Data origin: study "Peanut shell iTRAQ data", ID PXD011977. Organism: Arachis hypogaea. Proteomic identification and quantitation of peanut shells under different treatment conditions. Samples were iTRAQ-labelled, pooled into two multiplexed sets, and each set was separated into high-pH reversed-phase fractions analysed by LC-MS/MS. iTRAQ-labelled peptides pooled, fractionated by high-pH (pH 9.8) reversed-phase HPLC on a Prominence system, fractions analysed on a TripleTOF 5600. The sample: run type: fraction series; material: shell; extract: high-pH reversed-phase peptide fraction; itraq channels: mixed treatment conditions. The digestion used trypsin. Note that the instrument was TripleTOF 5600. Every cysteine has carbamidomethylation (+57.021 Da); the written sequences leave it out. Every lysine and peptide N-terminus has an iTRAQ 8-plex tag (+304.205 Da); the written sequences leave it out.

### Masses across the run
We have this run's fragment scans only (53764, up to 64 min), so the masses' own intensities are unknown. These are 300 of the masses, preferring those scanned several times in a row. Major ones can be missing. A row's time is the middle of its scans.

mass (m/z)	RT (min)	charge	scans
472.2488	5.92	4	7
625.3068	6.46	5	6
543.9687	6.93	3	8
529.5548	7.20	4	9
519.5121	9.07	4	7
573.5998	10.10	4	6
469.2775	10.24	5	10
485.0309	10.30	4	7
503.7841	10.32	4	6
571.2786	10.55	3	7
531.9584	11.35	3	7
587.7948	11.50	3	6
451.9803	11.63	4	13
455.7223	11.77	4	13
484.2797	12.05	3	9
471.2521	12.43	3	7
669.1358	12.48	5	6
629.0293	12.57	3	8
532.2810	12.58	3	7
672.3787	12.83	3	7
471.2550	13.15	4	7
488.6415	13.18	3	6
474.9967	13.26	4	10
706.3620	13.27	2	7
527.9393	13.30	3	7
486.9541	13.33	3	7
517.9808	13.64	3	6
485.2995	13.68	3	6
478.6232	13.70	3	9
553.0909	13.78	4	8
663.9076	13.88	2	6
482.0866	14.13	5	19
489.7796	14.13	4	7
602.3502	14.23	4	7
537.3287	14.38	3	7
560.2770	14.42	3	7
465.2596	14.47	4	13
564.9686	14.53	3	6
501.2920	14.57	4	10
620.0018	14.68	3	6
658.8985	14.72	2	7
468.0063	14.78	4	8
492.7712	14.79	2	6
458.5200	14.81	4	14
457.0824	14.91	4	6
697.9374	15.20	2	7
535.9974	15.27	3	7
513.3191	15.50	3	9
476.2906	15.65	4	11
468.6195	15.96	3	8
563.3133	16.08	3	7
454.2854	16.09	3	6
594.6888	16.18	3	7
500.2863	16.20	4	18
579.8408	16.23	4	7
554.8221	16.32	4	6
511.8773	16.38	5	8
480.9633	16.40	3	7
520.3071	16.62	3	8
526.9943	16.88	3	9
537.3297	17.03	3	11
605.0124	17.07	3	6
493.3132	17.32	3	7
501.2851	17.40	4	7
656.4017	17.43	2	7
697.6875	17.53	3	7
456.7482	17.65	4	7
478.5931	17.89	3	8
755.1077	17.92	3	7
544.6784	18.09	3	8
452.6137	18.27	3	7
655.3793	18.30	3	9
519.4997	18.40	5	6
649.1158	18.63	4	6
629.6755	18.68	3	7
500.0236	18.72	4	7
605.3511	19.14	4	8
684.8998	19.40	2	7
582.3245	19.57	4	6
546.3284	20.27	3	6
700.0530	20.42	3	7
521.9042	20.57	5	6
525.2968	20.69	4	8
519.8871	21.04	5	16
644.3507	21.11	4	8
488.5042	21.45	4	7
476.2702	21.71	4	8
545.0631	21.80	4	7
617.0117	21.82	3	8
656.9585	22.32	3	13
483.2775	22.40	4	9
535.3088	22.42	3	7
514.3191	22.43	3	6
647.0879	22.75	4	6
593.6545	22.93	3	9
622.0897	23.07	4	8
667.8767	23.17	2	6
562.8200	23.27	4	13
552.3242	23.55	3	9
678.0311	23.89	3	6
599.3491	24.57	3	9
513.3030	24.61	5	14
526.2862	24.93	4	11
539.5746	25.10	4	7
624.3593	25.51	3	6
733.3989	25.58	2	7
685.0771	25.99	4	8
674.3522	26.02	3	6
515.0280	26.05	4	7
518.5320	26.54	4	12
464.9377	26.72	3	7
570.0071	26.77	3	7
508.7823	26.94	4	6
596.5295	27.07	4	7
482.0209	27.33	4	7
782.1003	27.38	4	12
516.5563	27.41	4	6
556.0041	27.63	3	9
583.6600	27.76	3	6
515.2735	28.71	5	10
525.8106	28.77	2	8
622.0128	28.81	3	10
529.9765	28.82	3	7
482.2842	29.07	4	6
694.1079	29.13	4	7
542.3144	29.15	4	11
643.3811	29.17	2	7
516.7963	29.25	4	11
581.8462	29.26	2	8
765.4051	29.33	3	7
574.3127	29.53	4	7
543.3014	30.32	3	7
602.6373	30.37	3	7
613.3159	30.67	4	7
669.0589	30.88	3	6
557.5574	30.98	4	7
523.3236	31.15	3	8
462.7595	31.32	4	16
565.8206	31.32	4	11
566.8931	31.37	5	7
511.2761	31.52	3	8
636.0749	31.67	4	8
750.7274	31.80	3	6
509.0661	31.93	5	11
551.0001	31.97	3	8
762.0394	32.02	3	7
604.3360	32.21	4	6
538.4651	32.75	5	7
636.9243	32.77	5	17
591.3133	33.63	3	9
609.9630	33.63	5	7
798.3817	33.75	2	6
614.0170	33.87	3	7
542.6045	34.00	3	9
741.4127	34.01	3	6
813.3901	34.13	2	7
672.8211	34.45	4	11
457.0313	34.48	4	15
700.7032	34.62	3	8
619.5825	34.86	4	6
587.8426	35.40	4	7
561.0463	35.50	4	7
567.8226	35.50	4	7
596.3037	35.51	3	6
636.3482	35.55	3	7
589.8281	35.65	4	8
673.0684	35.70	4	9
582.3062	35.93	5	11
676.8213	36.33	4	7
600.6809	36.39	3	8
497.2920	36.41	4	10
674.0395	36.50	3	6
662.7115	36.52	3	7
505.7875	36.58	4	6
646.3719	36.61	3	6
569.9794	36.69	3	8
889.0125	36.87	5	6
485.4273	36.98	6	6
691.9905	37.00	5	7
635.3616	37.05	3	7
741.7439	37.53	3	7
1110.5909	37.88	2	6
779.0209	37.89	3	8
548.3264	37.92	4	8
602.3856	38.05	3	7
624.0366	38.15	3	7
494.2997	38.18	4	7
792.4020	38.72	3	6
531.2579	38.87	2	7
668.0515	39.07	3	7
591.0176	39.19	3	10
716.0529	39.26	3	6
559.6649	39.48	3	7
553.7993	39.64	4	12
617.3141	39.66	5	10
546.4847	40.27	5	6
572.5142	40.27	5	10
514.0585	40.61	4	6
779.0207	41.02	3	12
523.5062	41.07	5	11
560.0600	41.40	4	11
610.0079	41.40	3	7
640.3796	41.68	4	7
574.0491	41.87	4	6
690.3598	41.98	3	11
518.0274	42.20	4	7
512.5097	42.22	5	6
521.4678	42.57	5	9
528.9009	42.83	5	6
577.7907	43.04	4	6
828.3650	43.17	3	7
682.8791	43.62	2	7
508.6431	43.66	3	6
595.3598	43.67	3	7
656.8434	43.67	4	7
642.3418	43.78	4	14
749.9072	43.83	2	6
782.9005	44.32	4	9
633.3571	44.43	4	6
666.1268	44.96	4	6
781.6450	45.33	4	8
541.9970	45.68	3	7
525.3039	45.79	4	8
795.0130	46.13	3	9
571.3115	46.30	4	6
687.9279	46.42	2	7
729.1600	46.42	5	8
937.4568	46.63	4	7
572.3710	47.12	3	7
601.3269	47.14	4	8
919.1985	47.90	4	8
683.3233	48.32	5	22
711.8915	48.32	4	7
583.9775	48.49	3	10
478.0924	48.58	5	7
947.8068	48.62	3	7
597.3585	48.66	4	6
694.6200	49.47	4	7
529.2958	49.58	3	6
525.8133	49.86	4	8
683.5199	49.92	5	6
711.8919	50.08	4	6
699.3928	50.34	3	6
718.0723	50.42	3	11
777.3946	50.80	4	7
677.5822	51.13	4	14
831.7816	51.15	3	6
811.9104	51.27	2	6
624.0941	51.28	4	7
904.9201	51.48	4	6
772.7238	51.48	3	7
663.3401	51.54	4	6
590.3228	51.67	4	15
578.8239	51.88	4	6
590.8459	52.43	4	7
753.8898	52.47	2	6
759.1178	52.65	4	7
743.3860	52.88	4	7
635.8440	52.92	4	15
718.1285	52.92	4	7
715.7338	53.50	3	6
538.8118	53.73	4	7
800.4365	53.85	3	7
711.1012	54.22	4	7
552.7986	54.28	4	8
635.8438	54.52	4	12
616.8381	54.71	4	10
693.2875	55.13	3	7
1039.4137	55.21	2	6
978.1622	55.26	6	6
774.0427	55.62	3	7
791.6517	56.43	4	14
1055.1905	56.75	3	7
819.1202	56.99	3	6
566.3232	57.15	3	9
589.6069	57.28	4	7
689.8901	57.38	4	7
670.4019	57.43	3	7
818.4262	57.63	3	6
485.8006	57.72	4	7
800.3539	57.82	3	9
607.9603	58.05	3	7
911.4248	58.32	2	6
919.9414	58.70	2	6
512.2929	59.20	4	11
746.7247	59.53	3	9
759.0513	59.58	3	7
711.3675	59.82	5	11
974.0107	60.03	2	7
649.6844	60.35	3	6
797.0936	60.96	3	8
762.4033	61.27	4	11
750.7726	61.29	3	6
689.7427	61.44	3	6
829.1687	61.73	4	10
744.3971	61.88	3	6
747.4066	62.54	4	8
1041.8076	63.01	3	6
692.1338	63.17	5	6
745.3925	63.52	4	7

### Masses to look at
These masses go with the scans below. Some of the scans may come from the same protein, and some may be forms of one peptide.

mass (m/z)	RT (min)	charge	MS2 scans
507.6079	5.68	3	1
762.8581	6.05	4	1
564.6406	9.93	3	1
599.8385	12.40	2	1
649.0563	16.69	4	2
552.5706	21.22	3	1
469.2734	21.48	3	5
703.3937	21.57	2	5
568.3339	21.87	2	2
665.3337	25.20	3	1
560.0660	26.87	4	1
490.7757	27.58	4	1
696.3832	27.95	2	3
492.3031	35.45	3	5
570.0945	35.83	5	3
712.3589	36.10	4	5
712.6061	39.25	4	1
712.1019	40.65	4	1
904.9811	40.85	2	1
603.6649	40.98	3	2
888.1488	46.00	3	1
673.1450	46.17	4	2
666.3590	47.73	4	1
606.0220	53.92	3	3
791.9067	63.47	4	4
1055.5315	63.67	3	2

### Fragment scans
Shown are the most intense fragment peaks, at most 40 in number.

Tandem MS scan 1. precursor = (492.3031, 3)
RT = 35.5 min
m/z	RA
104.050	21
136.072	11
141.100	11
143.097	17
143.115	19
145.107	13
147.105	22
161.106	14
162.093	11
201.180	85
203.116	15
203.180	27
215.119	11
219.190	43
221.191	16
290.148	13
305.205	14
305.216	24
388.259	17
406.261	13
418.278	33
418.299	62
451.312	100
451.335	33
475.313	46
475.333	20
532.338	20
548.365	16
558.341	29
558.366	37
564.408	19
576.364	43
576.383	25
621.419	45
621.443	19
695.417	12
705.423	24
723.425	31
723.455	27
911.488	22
Ions assigned:
| m/z | ion |
|---|---|
| 104.050 | imm M |
| 418.299 | b1 |
| 451.312 | y1 |
| 475.313 | b2 |
| 548.365 | a3 |
| 558.366 | b3-H2O |
| 564.408 | y2 |
| 576.364 | b3 |
| 621.419 | y3 |
| 705.423 | b4-H2O |
| 723.425 | b4 |
| 911.488 | b6 |
Candidate peptides:
1) IGTFMGLK	0.99

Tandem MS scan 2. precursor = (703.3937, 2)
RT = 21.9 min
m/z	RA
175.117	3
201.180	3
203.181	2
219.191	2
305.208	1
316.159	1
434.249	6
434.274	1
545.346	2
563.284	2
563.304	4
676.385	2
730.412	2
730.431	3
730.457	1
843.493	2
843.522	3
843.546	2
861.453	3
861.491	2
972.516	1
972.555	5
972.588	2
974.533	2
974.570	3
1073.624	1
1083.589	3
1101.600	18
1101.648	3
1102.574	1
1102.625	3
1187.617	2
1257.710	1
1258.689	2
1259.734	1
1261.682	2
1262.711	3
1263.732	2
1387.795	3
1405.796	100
Ions assigned:
| m/z | ion |
|---|---|
| 175.117 | y1 |
| 305.208 | intact tag |
| 316.159 | y3-NH3 |
| 434.249 | b1 |
| 545.346 | y5 |
| 563.304 | b2 |
| 676.385 | b3 |
| 730.412 | y7 |
| 843.493 | y8 |
| 861.453 | b5 |
| 972.555 | y9 |
| 974.533 | b6 |
| 1073.624 | b7 |
Candidate peptides:
1) EELGQLVASR	0.99

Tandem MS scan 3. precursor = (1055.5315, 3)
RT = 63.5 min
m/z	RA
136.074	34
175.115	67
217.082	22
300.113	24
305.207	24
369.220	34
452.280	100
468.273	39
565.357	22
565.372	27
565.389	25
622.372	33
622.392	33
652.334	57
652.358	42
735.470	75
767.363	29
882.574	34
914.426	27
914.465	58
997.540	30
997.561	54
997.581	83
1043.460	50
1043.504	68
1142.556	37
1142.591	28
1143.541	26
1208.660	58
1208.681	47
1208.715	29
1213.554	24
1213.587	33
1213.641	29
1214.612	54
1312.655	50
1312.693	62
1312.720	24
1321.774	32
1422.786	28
Ions assigned:
| m/z | ion |
|---|---|
| 136.074 | imm Y |
| 217.082 | int. TD |
| 452.280 | b1 |
| 565.372 | b2 |
| 622.392 | b3 |
| 652.334 | y5 |
| 735.470 | b4 |
| 767.363 | y6 |
| 914.426 | y7 |
| 997.561 | b6 |
| 1043.460 | y8 |
| 1142.556 | y9 |
| 1208.660 | b9 |
| 1213.587 | y10 |
| 1312.655 | y11 |
| 1422.786 | b11 |
Candidate peptides:
1) FLGLFDGPGITTDTIVAVEFDTYVNR	0.99

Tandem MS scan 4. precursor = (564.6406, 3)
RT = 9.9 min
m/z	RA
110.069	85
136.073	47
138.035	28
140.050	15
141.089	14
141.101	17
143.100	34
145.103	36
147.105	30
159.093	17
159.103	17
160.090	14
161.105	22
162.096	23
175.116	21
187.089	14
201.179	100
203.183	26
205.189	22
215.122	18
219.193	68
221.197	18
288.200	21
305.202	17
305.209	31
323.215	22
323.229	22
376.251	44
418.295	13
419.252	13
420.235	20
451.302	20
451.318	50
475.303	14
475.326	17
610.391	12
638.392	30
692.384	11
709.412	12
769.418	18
Ions assigned:
| m/z | ion |
|---|---|
| 110.069 | imm H |
| 136.073 | imm Y |
| 376.251 | b1 |
| 451.318 | y1 |
| 475.326 | b2 |
| 610.391 | a3 |
| 638.392 | b3 |
| 769.418 | b4 |
Candidate peptides:
1) AVYMHGYDK	0.98

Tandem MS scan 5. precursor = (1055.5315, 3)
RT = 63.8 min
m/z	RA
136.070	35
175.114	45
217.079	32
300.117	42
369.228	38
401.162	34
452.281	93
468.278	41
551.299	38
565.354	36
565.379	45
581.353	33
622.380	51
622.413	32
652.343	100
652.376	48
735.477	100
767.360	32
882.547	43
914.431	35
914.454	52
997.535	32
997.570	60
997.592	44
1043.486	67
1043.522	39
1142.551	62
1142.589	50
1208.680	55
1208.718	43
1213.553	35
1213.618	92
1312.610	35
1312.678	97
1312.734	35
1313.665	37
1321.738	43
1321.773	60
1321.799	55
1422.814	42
The same precursor as scan 3 and at about the same time. Shared peaks include that scan's b6, b9, b11, y5, y6, y7, y9 and y11.
Ions assigned:
| m/z | ion |
|---|---|
| 452.281 | b1 |
| 551.299 | y4 |
| 565.354 | b2 |
| 622.380 | b3 |
| 652.343 | y5 |
| 735.477 | b4 |
| 767.360 | y6 |
| 882.547 | b5 |
| 914.431 | y7 |
| 997.570 | b6 |
| 1043.486 | y8 |
| 1142.551 | y9 |
| 1208.680 | b9 |
| 1312.678 | y11 |
| 1321.738 | b10 |
| 1422.814 | b11 |
Candidate peptides:
1) FLGLFDGPGITTDTIVAVEFDTYVNR	0.99

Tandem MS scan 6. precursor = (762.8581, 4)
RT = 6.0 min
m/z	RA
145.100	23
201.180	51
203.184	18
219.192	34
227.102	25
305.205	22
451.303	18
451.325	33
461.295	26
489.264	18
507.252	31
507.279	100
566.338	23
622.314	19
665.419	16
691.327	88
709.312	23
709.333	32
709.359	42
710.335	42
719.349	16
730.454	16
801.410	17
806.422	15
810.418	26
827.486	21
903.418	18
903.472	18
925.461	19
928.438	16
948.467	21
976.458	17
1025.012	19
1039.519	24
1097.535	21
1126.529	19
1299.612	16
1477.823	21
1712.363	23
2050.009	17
Ions assigned:
| m/z | ion |
|---|---|
| 451.325 | y1 |
| 489.264 | b2-H2O |
| 507.279 | b2 |
| 566.338 | y2 |
| 691.327 | b4-H2O |
| 709.333 | b4 |
| 810.418 | y4 |
| 976.458 | y16^2+ |
| 1097.535 | b8 |
| 1126.529 | y7 |
Candidate peptides:
1) SDDSPPPPPPPSSSSSVSNN[Deamidated]DEDK	0.75
2) SDDSPPPPPPPSSSSSVSN[Deamidated]NDEDK	0.15

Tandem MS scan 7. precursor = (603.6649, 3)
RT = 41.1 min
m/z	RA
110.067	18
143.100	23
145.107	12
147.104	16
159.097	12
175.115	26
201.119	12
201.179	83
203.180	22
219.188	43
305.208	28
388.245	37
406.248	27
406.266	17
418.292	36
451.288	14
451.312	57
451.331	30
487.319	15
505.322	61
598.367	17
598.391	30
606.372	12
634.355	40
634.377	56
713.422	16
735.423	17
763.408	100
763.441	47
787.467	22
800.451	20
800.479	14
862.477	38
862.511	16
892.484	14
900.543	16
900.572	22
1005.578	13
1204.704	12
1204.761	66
Ions assigned:
| m/z | ion |
|---|---|
| 406.266 | b1 |
| 451.312 | y1 |
| 487.319 | b2-H2O |
| 505.322 | b2 |
| 598.391 | y2 |
| 606.372 | a3 |
| 634.377 | b3 |
| 713.422 | y3 |
| 735.423 | a4 |
| 763.408 | b4 |
| 800.451 | y4 |
| 862.477 | b5 |
Candidate peptides:
1) TVEEVFSDFK	0.99

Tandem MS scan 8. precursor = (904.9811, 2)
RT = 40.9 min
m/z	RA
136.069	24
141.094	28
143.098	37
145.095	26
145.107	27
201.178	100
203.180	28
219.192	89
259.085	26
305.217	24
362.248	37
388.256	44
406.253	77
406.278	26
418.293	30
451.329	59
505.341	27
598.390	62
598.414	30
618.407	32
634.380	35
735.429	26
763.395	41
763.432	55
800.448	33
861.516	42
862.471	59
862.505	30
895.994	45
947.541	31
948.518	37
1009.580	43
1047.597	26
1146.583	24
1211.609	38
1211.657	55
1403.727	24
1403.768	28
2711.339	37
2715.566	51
The same neutral mass as scan 7, in a different charge state and at about the same time. The peaks in common include scan 7's b3, b5, y2 and y4.
Ions assigned:
| m/z | ion |
|---|---|
| 406.253 | b1 |
| 598.390 | y2 |
| 634.380 | b3 |
| 800.448 | y4 |
| 862.471 | b5 |
| 895.994 | precursor-H2O^2+ |
| 1211.609 | b8 |
| 1403.727 | y9 |
Candidate peptides:
1) TVEEVFSDFK	0.99

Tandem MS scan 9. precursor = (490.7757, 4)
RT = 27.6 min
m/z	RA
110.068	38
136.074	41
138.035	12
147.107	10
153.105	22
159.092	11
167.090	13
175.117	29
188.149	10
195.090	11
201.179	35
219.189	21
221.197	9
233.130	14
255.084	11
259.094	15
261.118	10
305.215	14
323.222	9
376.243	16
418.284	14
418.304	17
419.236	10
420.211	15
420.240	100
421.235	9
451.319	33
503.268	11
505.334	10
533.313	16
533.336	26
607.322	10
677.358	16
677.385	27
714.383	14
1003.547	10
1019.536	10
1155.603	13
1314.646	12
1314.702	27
Ions assigned:
| m/z | ion |
|---|---|
| 110.068 | imm H |
| 136.074 | imm Y |
| 159.092 | imm W |
| 175.117 | y1 |
| 420.240 | b1 |
| 505.334 | a2 |
| 533.313 | b2 |
| 607.322 | y9^2+ |
| 677.358 | y5 |
| 714.383 | y11^2+ |
| 1019.536 | y7 |
| 1314.646 | y10 |
Candidate peptides:
1) DLLTGHWRPYLER	0.99

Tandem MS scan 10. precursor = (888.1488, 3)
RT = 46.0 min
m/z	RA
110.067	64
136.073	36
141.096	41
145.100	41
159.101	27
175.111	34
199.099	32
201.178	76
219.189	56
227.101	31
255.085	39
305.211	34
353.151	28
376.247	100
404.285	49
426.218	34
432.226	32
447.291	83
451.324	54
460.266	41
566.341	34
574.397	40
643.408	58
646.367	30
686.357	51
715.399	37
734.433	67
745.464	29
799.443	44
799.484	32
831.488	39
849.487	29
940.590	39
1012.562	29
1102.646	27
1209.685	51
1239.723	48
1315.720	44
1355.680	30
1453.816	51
Ions assigned:
| m/z | ion |
|---|---|
| 305.211 | intact tag |
| 376.247 | b1 |
| 447.291 | b2 |
| 460.266 | y3 |
| 643.408 | b4 |
| 646.367 | b10-NH3^2+ |
| 686.357 | y5 |
| 799.443 | y6 |
| 940.590 | b7-H2O |
| 1012.562 | y8 |
| 1209.685 | b9 |
Candidate peptides:
1) AAPVTLTHNVDLNNVLPEWVR	0.90

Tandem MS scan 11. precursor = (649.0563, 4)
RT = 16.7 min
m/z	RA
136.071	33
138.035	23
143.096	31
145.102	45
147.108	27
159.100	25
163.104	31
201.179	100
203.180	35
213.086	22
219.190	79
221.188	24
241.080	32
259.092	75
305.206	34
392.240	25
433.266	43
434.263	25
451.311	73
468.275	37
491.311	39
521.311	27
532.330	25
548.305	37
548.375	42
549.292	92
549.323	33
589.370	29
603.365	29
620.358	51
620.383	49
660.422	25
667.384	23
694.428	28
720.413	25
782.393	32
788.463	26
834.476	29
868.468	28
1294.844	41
Ions assigned:
| m/z | ion |
|---|---|
| 451.311 | y1 |
| 468.275 | b1 |
| 521.311 | b2-H2O |
| 620.383 | y2-NH3 |
| 667.384 | b3 |
| 694.428 | y3 |
| 782.393 | b4 |
Candidate peptides:
1) YAQDEEAADDQEETGWK	0.90

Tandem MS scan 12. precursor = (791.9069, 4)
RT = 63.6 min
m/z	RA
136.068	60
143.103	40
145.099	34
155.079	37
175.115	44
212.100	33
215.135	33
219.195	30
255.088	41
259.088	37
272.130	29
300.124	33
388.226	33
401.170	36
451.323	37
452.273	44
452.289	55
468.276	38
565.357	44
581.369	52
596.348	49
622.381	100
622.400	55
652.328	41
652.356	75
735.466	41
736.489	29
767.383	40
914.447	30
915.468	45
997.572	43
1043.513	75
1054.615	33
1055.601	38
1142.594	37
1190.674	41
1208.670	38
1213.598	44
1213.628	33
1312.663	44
Same neutral mass as scan 3, at another charge and at about the same time. The peaks in common include scan 3's b1, b3, b4, b6, b9, y7, y10 and y11.
Ions assigned:
| m/z | ion |
|---|---|
| 272.130 | y2-NH3 |
| 388.226 | y3 |
| 452.289 | b1 |
| 565.357 | b2 |
| 622.381 | b3 |
| 652.356 | y5 |
| 735.466 | b4 |
| 767.383 | y6 |
| 914.447 | y7 |
| 997.572 | b6 |
| 1054.615 | b7 |
| 1190.674 | b9-H2O |
| 1208.670 | b9 |
| 1213.598 | y10 |
| 1312.663 | y11 |
Candidate peptides:
1) FLGLFDGPGITTDTIVAVEFDTYVNR	0.90

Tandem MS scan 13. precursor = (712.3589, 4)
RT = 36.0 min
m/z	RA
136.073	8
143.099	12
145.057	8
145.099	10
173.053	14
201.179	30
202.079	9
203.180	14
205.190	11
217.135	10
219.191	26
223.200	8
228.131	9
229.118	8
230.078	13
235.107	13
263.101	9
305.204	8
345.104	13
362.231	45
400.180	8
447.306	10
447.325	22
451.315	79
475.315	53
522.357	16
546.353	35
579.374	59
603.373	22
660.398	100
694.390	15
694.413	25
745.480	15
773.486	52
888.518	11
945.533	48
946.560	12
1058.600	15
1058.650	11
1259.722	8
Ions assigned:
| m/z | ion |
|---|---|
| 173.053 | int. N[Deamidated]G |
| 229.118 | int. LN[Deamidated] |
| 230.078 | int. DGG |
| 235.107 | int. DF-CO |
| 263.101 | int. DF |
| 345.104 | int. DGGD |
| 362.231 | b1 |
| 400.180 | int. N[Deamidated]GLN |
| 447.325 | a2 |
| 451.315 | y1 |
| 475.315 | b2 |
| 522.357 | y2 |
| 546.353 | b3 |
| 579.374 | y3 |
| 603.373 | b4 |
| 660.398 | b5 |
| 694.413 | y4 |
| 745.480 | a6 |
| 773.486 | b6 |
| 888.518 | b7 |
| 945.533 | b8 |
| 1058.600 | b9 |
Candidate peptides:
1) GLAGGLN[Deamidated]GLNSSAMIDGGDFDGAK	0.98

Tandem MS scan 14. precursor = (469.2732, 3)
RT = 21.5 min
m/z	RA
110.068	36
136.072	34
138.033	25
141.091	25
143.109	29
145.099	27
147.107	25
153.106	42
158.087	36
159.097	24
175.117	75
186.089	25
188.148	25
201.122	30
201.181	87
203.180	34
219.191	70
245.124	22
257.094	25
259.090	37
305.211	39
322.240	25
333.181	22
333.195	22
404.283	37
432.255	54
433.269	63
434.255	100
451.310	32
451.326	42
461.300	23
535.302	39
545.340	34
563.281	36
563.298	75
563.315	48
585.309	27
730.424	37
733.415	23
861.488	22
Same neutral mass as scan 2, in a different charge state and at about the same time. Recurring here: scan 2's b1, b2, y1, y5 and y7.
Ions assigned:
| m/z | ion |
|---|---|
| 175.117 | y1 |
| 245.124 | y2-NH3 |
| 305.211 | intact tag |
| 432.255 | y4 |
| 434.255 | b1 |
| 535.302 | a2 |
| 545.340 | y5 |
| 563.298 | b2 |
| 730.424 | y7 |
| 733.415 | b4 |
Candidate peptides:
1) EELGQLVASR	0.99

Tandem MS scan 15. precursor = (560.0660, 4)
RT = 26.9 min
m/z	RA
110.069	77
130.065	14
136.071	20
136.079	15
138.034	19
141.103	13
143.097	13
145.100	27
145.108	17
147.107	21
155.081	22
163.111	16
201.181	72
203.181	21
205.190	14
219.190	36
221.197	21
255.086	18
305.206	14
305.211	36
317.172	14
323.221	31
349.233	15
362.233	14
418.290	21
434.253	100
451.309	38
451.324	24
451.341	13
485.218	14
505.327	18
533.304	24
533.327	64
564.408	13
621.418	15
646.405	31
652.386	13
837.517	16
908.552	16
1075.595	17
Ions assigned:
| m/z | ion |
|---|---|
| 110.069 | imm H |
| 434.253 | b1 |
| 451.324 | y1 |
| 485.218 | int. AEFH |
| 505.327 | a2 |
| 533.327 | b2 |
| 564.408 | y2 |
| 621.418 | y3 |
| 646.405 | b3 |
| 837.517 | y5 |
| 908.552 | y6 |
Candidate peptides:
1) EVLQAAEFHAESGLK	0.99

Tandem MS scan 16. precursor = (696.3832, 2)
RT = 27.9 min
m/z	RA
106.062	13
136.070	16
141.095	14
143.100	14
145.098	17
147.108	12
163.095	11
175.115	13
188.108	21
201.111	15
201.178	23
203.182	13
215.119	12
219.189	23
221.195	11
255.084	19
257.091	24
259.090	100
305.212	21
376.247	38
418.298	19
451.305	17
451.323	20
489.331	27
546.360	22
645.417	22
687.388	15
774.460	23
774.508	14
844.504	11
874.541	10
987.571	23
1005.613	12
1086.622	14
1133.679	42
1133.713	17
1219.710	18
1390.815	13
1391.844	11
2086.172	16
Ions assigned: none
Candidate peptides: unidentified

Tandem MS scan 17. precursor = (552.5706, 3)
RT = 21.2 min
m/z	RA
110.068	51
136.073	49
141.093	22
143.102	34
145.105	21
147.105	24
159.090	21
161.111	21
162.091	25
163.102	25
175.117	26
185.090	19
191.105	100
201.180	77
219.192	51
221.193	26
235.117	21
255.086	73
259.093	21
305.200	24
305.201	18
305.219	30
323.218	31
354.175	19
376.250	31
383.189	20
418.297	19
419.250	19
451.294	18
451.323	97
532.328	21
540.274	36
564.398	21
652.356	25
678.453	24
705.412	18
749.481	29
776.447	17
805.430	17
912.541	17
Ions assigned: none
Candidate peptides: unknown

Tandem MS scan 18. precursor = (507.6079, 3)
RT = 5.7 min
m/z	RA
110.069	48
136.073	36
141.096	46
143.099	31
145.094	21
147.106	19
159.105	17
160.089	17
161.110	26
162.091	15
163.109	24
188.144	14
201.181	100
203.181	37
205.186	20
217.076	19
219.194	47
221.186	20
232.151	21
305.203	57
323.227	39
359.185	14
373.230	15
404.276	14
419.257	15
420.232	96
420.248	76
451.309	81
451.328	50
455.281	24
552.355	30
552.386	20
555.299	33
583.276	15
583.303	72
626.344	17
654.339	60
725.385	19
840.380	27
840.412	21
Ions assigned:
| m/z | ion |
|---|---|
| 136.073 | imm Y |
| 420.232 | b1 |
| 552.355 | y2 |
| 555.299 | a2 |
| 583.303 | b2 |
| 626.344 | a3 |
| 654.339 | b3 |
| 725.385 | b4 |
| 840.412 | b5 |
Candidate peptides:
1) DYAADETK	0.99

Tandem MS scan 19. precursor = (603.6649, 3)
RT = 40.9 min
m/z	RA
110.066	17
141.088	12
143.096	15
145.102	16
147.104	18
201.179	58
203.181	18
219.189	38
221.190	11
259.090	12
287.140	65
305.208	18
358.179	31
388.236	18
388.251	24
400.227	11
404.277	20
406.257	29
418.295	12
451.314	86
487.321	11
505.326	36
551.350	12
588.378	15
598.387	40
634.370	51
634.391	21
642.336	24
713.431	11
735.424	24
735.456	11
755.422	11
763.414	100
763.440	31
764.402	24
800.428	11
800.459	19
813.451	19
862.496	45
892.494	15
Same precursor as scan 7 and at about the same time. Recurring here: scan 7's b1, b2, b3, b4, b5, y1, y2 and y4.
Ions assigned:
| m/z | ion |
|---|---|
| 406.257 | b1 |
| 451.314 | y1 |
| 487.321 | b2-H2O |
| 505.326 | b2 |
| 598.387 | y2 |
| 634.370 | b3 |
| 735.424 | a4 |
| 763.414 | b4 |
| 800.459 | y4 |
| 862.496 | b5 |
Candidate peptides:
1) TVEEVFSDFK	0.99

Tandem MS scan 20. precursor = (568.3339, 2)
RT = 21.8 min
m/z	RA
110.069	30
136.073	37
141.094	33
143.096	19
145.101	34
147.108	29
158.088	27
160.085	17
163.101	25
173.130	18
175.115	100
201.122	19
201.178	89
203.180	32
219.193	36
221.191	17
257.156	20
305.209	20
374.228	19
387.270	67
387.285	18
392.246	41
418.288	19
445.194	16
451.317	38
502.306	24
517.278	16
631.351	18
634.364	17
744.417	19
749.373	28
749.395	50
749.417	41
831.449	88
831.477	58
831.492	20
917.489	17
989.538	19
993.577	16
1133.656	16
Ions assigned:
| m/z | ion |
|---|---|
| 175.115 | y1 |
| 257.156 | y2-NH3 |
| 305.209 | intact tag |
| 387.270 | y3 |
| 392.246 | b1 |
| 502.306 | y4 |
| 631.351 | y5 |
| 634.364 | b3 |
| 744.417 | y6 |
| 749.395 | b4 |
Candidate peptides:
1) SLEDLVR	0.95

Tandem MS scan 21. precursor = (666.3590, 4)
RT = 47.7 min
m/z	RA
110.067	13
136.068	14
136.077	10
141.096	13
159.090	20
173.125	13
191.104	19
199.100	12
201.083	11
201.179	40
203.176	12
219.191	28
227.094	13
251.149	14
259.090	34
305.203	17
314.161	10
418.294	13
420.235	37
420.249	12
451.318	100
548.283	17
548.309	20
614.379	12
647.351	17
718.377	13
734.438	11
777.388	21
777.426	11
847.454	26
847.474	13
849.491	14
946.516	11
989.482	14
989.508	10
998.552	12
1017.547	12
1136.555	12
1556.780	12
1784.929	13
Ions assigned:
| m/z | ion |
|---|---|
| 420.235 | b1 |
| 451.318 | y1 |
| 777.388 | b4 |
| 989.482 | b6 |
| 1136.555 | b7 |
| 1556.780 | b11 |
| 1784.929 | b13 |
Candidate peptides:
1) DIEDPDFIHIGIDINSIK	0.90

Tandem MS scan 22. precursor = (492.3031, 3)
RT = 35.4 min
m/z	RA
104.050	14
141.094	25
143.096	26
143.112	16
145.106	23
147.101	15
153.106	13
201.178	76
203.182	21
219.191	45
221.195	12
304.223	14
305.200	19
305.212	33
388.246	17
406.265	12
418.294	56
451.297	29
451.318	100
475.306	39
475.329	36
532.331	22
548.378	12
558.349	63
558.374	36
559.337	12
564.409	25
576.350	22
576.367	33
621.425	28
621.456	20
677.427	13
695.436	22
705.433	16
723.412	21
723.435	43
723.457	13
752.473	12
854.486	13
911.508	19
Same precursor as scan 1 and at about the same time. Recurring here: that scan's b1, b3, b4, b6, y1, y2 and y3.
Ions assigned:
| m/z | ion |
|---|---|
| 305.212 | intact tag |
| 418.294 | b1 |
| 451.318 | y1 |
| 548.378 | a3 |
| 558.349 | b3-H2O |
| 564.409 | y2 |
| 576.367 | b3 |
| 621.425 | y3 |
| 705.433 | b4-H2O |
| 723.435 | b4 |
| 752.473 | y4 |
| 854.486 | b5 |
| 911.508 | b6 |
Candidate peptides:
1) IGTFMGLK	0.99

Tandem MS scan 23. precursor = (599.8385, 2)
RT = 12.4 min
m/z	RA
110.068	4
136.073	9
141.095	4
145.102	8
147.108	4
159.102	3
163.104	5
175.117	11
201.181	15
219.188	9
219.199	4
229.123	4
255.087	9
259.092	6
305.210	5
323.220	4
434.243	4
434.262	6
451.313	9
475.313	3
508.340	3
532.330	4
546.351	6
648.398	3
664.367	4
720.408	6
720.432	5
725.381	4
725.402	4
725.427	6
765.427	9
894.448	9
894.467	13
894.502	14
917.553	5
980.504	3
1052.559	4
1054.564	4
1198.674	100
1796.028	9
Ions assigned:
| m/z | ion |
|---|---|
| 175.117 | y1 |
| 434.262 | b1 |
| 648.398 | b3 |
| 664.367 | y6 |
| 765.427 | y7 |
| 1198.674 | precursor |
Candidate peptides:
1) ETLAFSAR	0.90

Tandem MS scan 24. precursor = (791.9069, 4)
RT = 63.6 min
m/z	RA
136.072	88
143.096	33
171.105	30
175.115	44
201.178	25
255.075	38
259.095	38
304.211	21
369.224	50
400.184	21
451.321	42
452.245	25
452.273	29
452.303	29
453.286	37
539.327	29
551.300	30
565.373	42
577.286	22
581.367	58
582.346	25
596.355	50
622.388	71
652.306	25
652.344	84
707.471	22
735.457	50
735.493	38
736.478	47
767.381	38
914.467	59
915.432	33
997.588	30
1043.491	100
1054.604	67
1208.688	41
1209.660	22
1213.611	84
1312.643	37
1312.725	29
The same precursor as scan 12 and at about the same time. Recurring here: that scan's b4, b6, b7, b9, y5, y6, y10 and y11.
Ions assigned:
| m/z | ion |
|---|---|
| 452.273 | b1 |
| 551.300 | y4 |
| 565.373 | b2 |
| 622.388 | b3 |
| 652.344 | y5 |
| 735.457 | b4 |
| 767.381 | y6 |
| 997.588 | b6 |
| 1043.491 | y8 |
| 1054.604 | b7 |
| 1208.688 | b9 |
| 1213.611 | y10 |
| 1312.643 | y11 |
Candidate peptides:
1) FLGLFDGPGITTDTIVAVEFDTYVNR	0.90

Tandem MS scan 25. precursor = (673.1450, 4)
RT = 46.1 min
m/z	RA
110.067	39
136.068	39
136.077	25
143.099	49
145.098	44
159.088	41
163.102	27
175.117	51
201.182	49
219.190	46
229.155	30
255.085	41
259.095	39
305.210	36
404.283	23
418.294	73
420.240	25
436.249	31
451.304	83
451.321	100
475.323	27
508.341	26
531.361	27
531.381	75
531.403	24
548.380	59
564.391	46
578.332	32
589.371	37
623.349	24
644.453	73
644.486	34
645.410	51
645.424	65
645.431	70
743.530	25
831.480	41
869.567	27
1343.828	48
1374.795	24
Ions assigned:
| m/z | ion |
|---|---|
| 305.210 | intact tag |
| 418.294 | b1 |
| 451.321 | y1 |
| 531.381 | b2 |
| 548.380 | y2 |
| 644.453 | b3 |
| 645.424 | y3 |
| 743.530 | b4 |
| 869.567 | b6-H2O |
| 1374.795 | b11 |
Candidate peptides:
1) LIIVGSITGN[Deamidated]TNTLAGNVPPK with an M+1 precursor	0.40
2) LIIVGSITGNTN[Deamidated]TLAGNVPPK with an M+1 precursor	0.30
3) LIIVGSITGN[Deamidated]TN[Deamidated]TLAGNVPPK	0.05
4) LIIVGSITGN[Deamidated]TNTLAGN[Deamidated]VPPK	0.05

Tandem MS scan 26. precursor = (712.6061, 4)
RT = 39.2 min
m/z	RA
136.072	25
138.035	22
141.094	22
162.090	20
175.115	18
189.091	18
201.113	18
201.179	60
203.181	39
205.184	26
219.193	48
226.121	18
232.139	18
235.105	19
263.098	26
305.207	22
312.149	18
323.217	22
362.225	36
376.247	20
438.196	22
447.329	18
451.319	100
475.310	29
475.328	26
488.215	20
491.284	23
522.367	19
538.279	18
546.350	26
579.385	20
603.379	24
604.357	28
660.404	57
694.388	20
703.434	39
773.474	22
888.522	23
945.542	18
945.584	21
Ions assigned:
| m/z | ion |
|---|---|
| 447.329 | a2 |
| 451.319 | y1 |
| 475.310 | b2 |
| 546.350 | b3 |
| 579.385 | y3 |
| 603.379 | b4 |
| 660.404 | b5 |
| 773.474 | b6 |
| 888.522 | b7 |
| 945.542 | b8 |
Candidate peptides:
1) GLAGGLN[Deamidated]GLNSSAMIDGGDFDGAK with an M+1 precursor	0.50
2) GLAGGLN[Deamidated]GLN[Deamidated]SSAMIDGGDFDGAK	0.40

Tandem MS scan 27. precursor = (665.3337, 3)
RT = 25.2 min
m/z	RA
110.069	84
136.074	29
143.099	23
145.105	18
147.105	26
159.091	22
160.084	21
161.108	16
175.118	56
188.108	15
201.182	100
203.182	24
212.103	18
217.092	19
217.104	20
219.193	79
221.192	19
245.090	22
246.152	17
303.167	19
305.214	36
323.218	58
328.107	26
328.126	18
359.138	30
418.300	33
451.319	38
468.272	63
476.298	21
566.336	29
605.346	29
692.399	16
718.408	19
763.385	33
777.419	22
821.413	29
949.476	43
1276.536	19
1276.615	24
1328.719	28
Ions assigned:
| m/z | ion |
|---|---|
| 110.069 | imm H |
| 136.074 | imm Y |
| 159.091 | imm W |
| 175.118 | y1 |
| 246.152 | y2 |
| 303.167 | b2^2+ |
| 468.272 | b1 |
| 605.346 | b2 |
| 718.408 | b3 |
| 763.385 | y6 |
| 1276.536 | y10 |
Candidate peptides:
1) YHIPDDWPYQEAR	0.95

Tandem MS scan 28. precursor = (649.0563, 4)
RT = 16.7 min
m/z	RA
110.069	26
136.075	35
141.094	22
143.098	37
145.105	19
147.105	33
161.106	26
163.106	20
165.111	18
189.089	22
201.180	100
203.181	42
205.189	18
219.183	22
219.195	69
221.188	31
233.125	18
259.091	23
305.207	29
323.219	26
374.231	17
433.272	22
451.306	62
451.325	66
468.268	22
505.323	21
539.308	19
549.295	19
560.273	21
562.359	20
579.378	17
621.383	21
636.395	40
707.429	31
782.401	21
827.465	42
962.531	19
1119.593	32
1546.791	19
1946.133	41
Ions assigned:
| m/z | ion |
|---|---|
| 136.075 | imm Y |
| 451.325 | y1 |
| 468.268 | b1 |
| 539.308 | b2 |
| 782.401 | b4 |
Candidate peptides:
1) YAQDEEAADDQEETGWK	0.75
2) YGQNPNLCESGSCDQQK	0.05

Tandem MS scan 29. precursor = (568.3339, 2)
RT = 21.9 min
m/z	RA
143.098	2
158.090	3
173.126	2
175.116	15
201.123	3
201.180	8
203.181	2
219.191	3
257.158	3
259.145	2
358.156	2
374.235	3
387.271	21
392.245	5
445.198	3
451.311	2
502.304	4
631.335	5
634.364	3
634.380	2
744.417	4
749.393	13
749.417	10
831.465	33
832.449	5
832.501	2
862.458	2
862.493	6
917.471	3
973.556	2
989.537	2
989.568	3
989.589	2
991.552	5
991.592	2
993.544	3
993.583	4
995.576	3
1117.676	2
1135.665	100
Same precursor as scan 20 and at about the same time. Shared peaks include scan 20's b1, b3, b4, y1, y3, y4 and y6.
Ions assigned:
| m/z | ion |
|---|---|
| 158.090 | y1-NH3 |
| 175.116 | y1 |
| 257.158 | y2-NH3 |
| 358.156 | int. LED |
| 387.271 | y3 |
| 392.245 | b1 |
| 502.304 | y4 |
| 631.335 | y5 |
| 634.364 | b3 |
| 744.417 | y6 |
| 749.393 | b4 |
| 862.493 | b5 |
Candidate peptides:
1) SLEDLVR	0.95

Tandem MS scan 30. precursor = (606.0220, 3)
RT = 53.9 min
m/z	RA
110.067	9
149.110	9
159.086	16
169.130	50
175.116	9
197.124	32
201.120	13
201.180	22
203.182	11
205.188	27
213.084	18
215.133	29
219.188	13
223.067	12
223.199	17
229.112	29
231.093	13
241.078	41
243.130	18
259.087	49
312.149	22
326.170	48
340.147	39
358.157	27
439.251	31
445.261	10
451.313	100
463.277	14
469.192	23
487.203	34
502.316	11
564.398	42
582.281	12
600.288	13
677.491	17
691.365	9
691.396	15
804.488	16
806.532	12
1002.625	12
Ions assigned: none
Candidate peptides: no reliable match

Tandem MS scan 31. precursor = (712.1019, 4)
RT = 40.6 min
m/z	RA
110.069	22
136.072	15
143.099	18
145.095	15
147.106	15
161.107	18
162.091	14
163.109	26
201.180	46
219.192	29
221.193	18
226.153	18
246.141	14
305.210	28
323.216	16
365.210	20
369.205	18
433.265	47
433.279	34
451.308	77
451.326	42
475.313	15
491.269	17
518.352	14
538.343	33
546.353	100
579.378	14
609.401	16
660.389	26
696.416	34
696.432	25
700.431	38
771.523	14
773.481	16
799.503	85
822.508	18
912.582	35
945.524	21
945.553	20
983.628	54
Relative to scan 13, this peptide measures about 1.03 Da lighter. Recurring here: that scan's b2, b3, b5, b6, y1 and y3.
Ions assigned:
| m/z | ion |
|---|---|
| 305.210 | intact tag |
| 451.326 | y1 |
| 475.313 | b2 |
| 518.352 | a3 |
| 546.353 | b3 |
| 579.378 | y3 |
| 660.389 | b5 |
| 773.481 | b6 |
Candidate peptides:
1) GLAGGLNGLNSSAMIDGGDFDGAK	0.90

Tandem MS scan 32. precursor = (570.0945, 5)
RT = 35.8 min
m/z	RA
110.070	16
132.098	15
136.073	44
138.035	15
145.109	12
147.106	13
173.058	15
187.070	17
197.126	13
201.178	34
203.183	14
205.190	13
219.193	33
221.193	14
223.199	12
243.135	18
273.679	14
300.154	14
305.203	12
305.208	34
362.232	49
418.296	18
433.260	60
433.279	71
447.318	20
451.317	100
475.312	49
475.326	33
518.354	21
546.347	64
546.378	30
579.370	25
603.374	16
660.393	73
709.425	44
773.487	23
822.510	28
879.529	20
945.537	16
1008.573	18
The same neutral mass as scan 13, in a different charge state and at about the same time. Recurring here: scan 13's b2, b3, b4, b5, b6, b8, y1 and y3.
Ions assigned:
| m/z | ion |
|---|---|
| 305.208 | intact tag |
| 362.232 | b1 |
| 447.318 | a2 |
| 451.317 | y1 |
| 475.312 | b2 |
| 518.354 | a3 |
| 546.347 | b3 |
| 579.370 | y3 |
| 603.374 | b4 |
| 660.393 | b5 |
| 773.487 | b6 |
| 945.537 | b8 |
Candidate peptides:
1) GLAGGLN[Deamidated]GLNSSAMIDGGDFDGAK	0.70
2) GLAGGLNGLNSSAMIDGGDFDGAK with an M+1 precursor	0.10

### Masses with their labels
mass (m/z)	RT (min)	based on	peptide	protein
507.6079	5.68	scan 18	DYAADETK	Glucosidase 2 subunit beta (A0A444ZHJ4)
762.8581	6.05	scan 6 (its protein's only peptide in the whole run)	SDDSPPPPPPPSSSSSVSNN[Deamidated]DEDK (site uncertain)	Uncharacterized protein (A0A444WYU3) (rests on one peptide)
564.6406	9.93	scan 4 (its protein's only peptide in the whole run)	AVYMHGYDK	Patellin-3 (A0A444XWS8) (rests on one peptide)
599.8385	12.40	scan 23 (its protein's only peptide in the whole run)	ETLAFSAR	ABC transporter domain-containing protein (A0A445CPV2) (rests on one peptide)
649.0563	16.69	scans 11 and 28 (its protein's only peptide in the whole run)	YAQDEEAADDQEETGWK	Transmembrane 9 superfamily member (A0A444ZSJ2) (rests on one peptide)
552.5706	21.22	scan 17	unknown	-
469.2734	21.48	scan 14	EELGQLVASR	Glucosidase 2 subunit beta (A0A444ZHJ4)
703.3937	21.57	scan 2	EELGQLVASR	Glucosidase 2 subunit beta (A0A444ZHJ4)
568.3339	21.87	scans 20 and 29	SLEDLVR	MPN domain-containing protein (A0A444YHY9)
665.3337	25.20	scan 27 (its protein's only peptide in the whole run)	YHIPDDWPYQEAR	Flap endonuclease 1 (A0A6B9VA63) (rests on one peptide)
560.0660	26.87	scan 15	EVLQAAEFHAESGLK	a variant or close relative of MPN domain-containing protein (A0A444YHY9)
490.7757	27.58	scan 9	DLLTGHWRPYLER	L-arabinokinase (A0A444YUF6)
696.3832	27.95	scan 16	unknown	-
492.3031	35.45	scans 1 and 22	IGTFMGLK	L-arabinokinase (A0A444YUF6)
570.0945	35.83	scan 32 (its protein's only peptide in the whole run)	GLAGGLN[Deamidated]GLNSSAMIDGGDFDGAK (uncertain)	NADPH-protochlorophyllide oxidoreductase (A0A445BZ81), if the peptide is right (rests on one peptide)
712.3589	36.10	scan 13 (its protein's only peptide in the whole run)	GLAGGLN[Deamidated]GLNSSAMIDGGDFDGAK	NADPH-protochlorophyllide oxidoreductase (A0A445BZ81) (rests on one peptide)
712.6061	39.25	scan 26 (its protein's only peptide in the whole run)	GLAGGLN[Deamidated]GLNSSAMIDGGDFDGAK with an M+1 precursor (uncertain)	NADPH-protochlorophyllide oxidoreductase (A0A445BZ81) (rests on one peptide)
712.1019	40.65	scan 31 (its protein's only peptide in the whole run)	GLAGGLNGLNSSAMIDGGDFDGAK	NADPH-protochlorophyllide oxidoreductase (A0A445BZ81) (rests on one peptide)
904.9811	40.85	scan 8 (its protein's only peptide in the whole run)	TVEEVFSDFK	PHD finger protein ALFIN-LIKE (A0A445AYD9) (rests on one peptide)
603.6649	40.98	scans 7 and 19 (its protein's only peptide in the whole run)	TVEEVFSDFK	PHD finger protein ALFIN-LIKE (A0A445AYD9) (rests on one peptide)
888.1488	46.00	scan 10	AAPVTLTHNVDLNNVLPEWVR	Legume lectin domain-containing protein (A0A445CGD5)
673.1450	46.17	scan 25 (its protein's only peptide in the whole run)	LIIVGSITGN[Deamidated]TNTLAGNVPPK with an M+1 precursor (modification uncertain)	NADPH-protochlorophyllide oxidoreductase (A0A445BZ81) (rests on one peptide)
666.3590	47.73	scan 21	DIEDPDFIHIGIDINSIK	Legume lectin domain-containing protein (A0A445CGD5)
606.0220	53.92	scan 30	unknown	-
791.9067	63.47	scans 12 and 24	FLGLFDGPGITTDTIVAVEFDTYVNR	Legume lectin domain-containing protein (A0A445CGD5)
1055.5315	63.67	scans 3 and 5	FLGLFDGPGITTDTIVAVEFDTYVNR	Legume lectin domain-containing protein (A0A445CGD5)

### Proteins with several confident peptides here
- Scans 1, 9 and 22: 2 peptides of L-arabinokinase (Ahy_B06g085414, A0A444YUF6). These scans cover residues 351-363 and 755-762 of its 1009 residues.
- Scans 2, 14 and 18: 2 peptides of Glucosidase 2 subunit beta (Ahy_B04g070545, A0A444ZHJ4). These scans cover residues 248-255 and 329-338 of its 620 residues.
- Scans 3, 5, 10, 12, 21 and 24: 3 peptides of Legume lectin domain-containing protein (Ahy_A07g036498, A0A445CGD5). These scans cover residues 108-151 and 188-208 of its 278 residues.
- Scans 13, 25, 26 and 31: 2 peptides of NADPH-protochlorophyllide oxidoreductase (Ahy_A08g040226, A0A445BZ81). These scans cover residues 221-241 and 249-272 of its 399 residues. Scan 32 may belong here too.
- Scans 15, 20 and 29: 2 peptides of MPN domain-containing protein (Ahy_B06g080449, A0A444YHY9) or of its close relatives.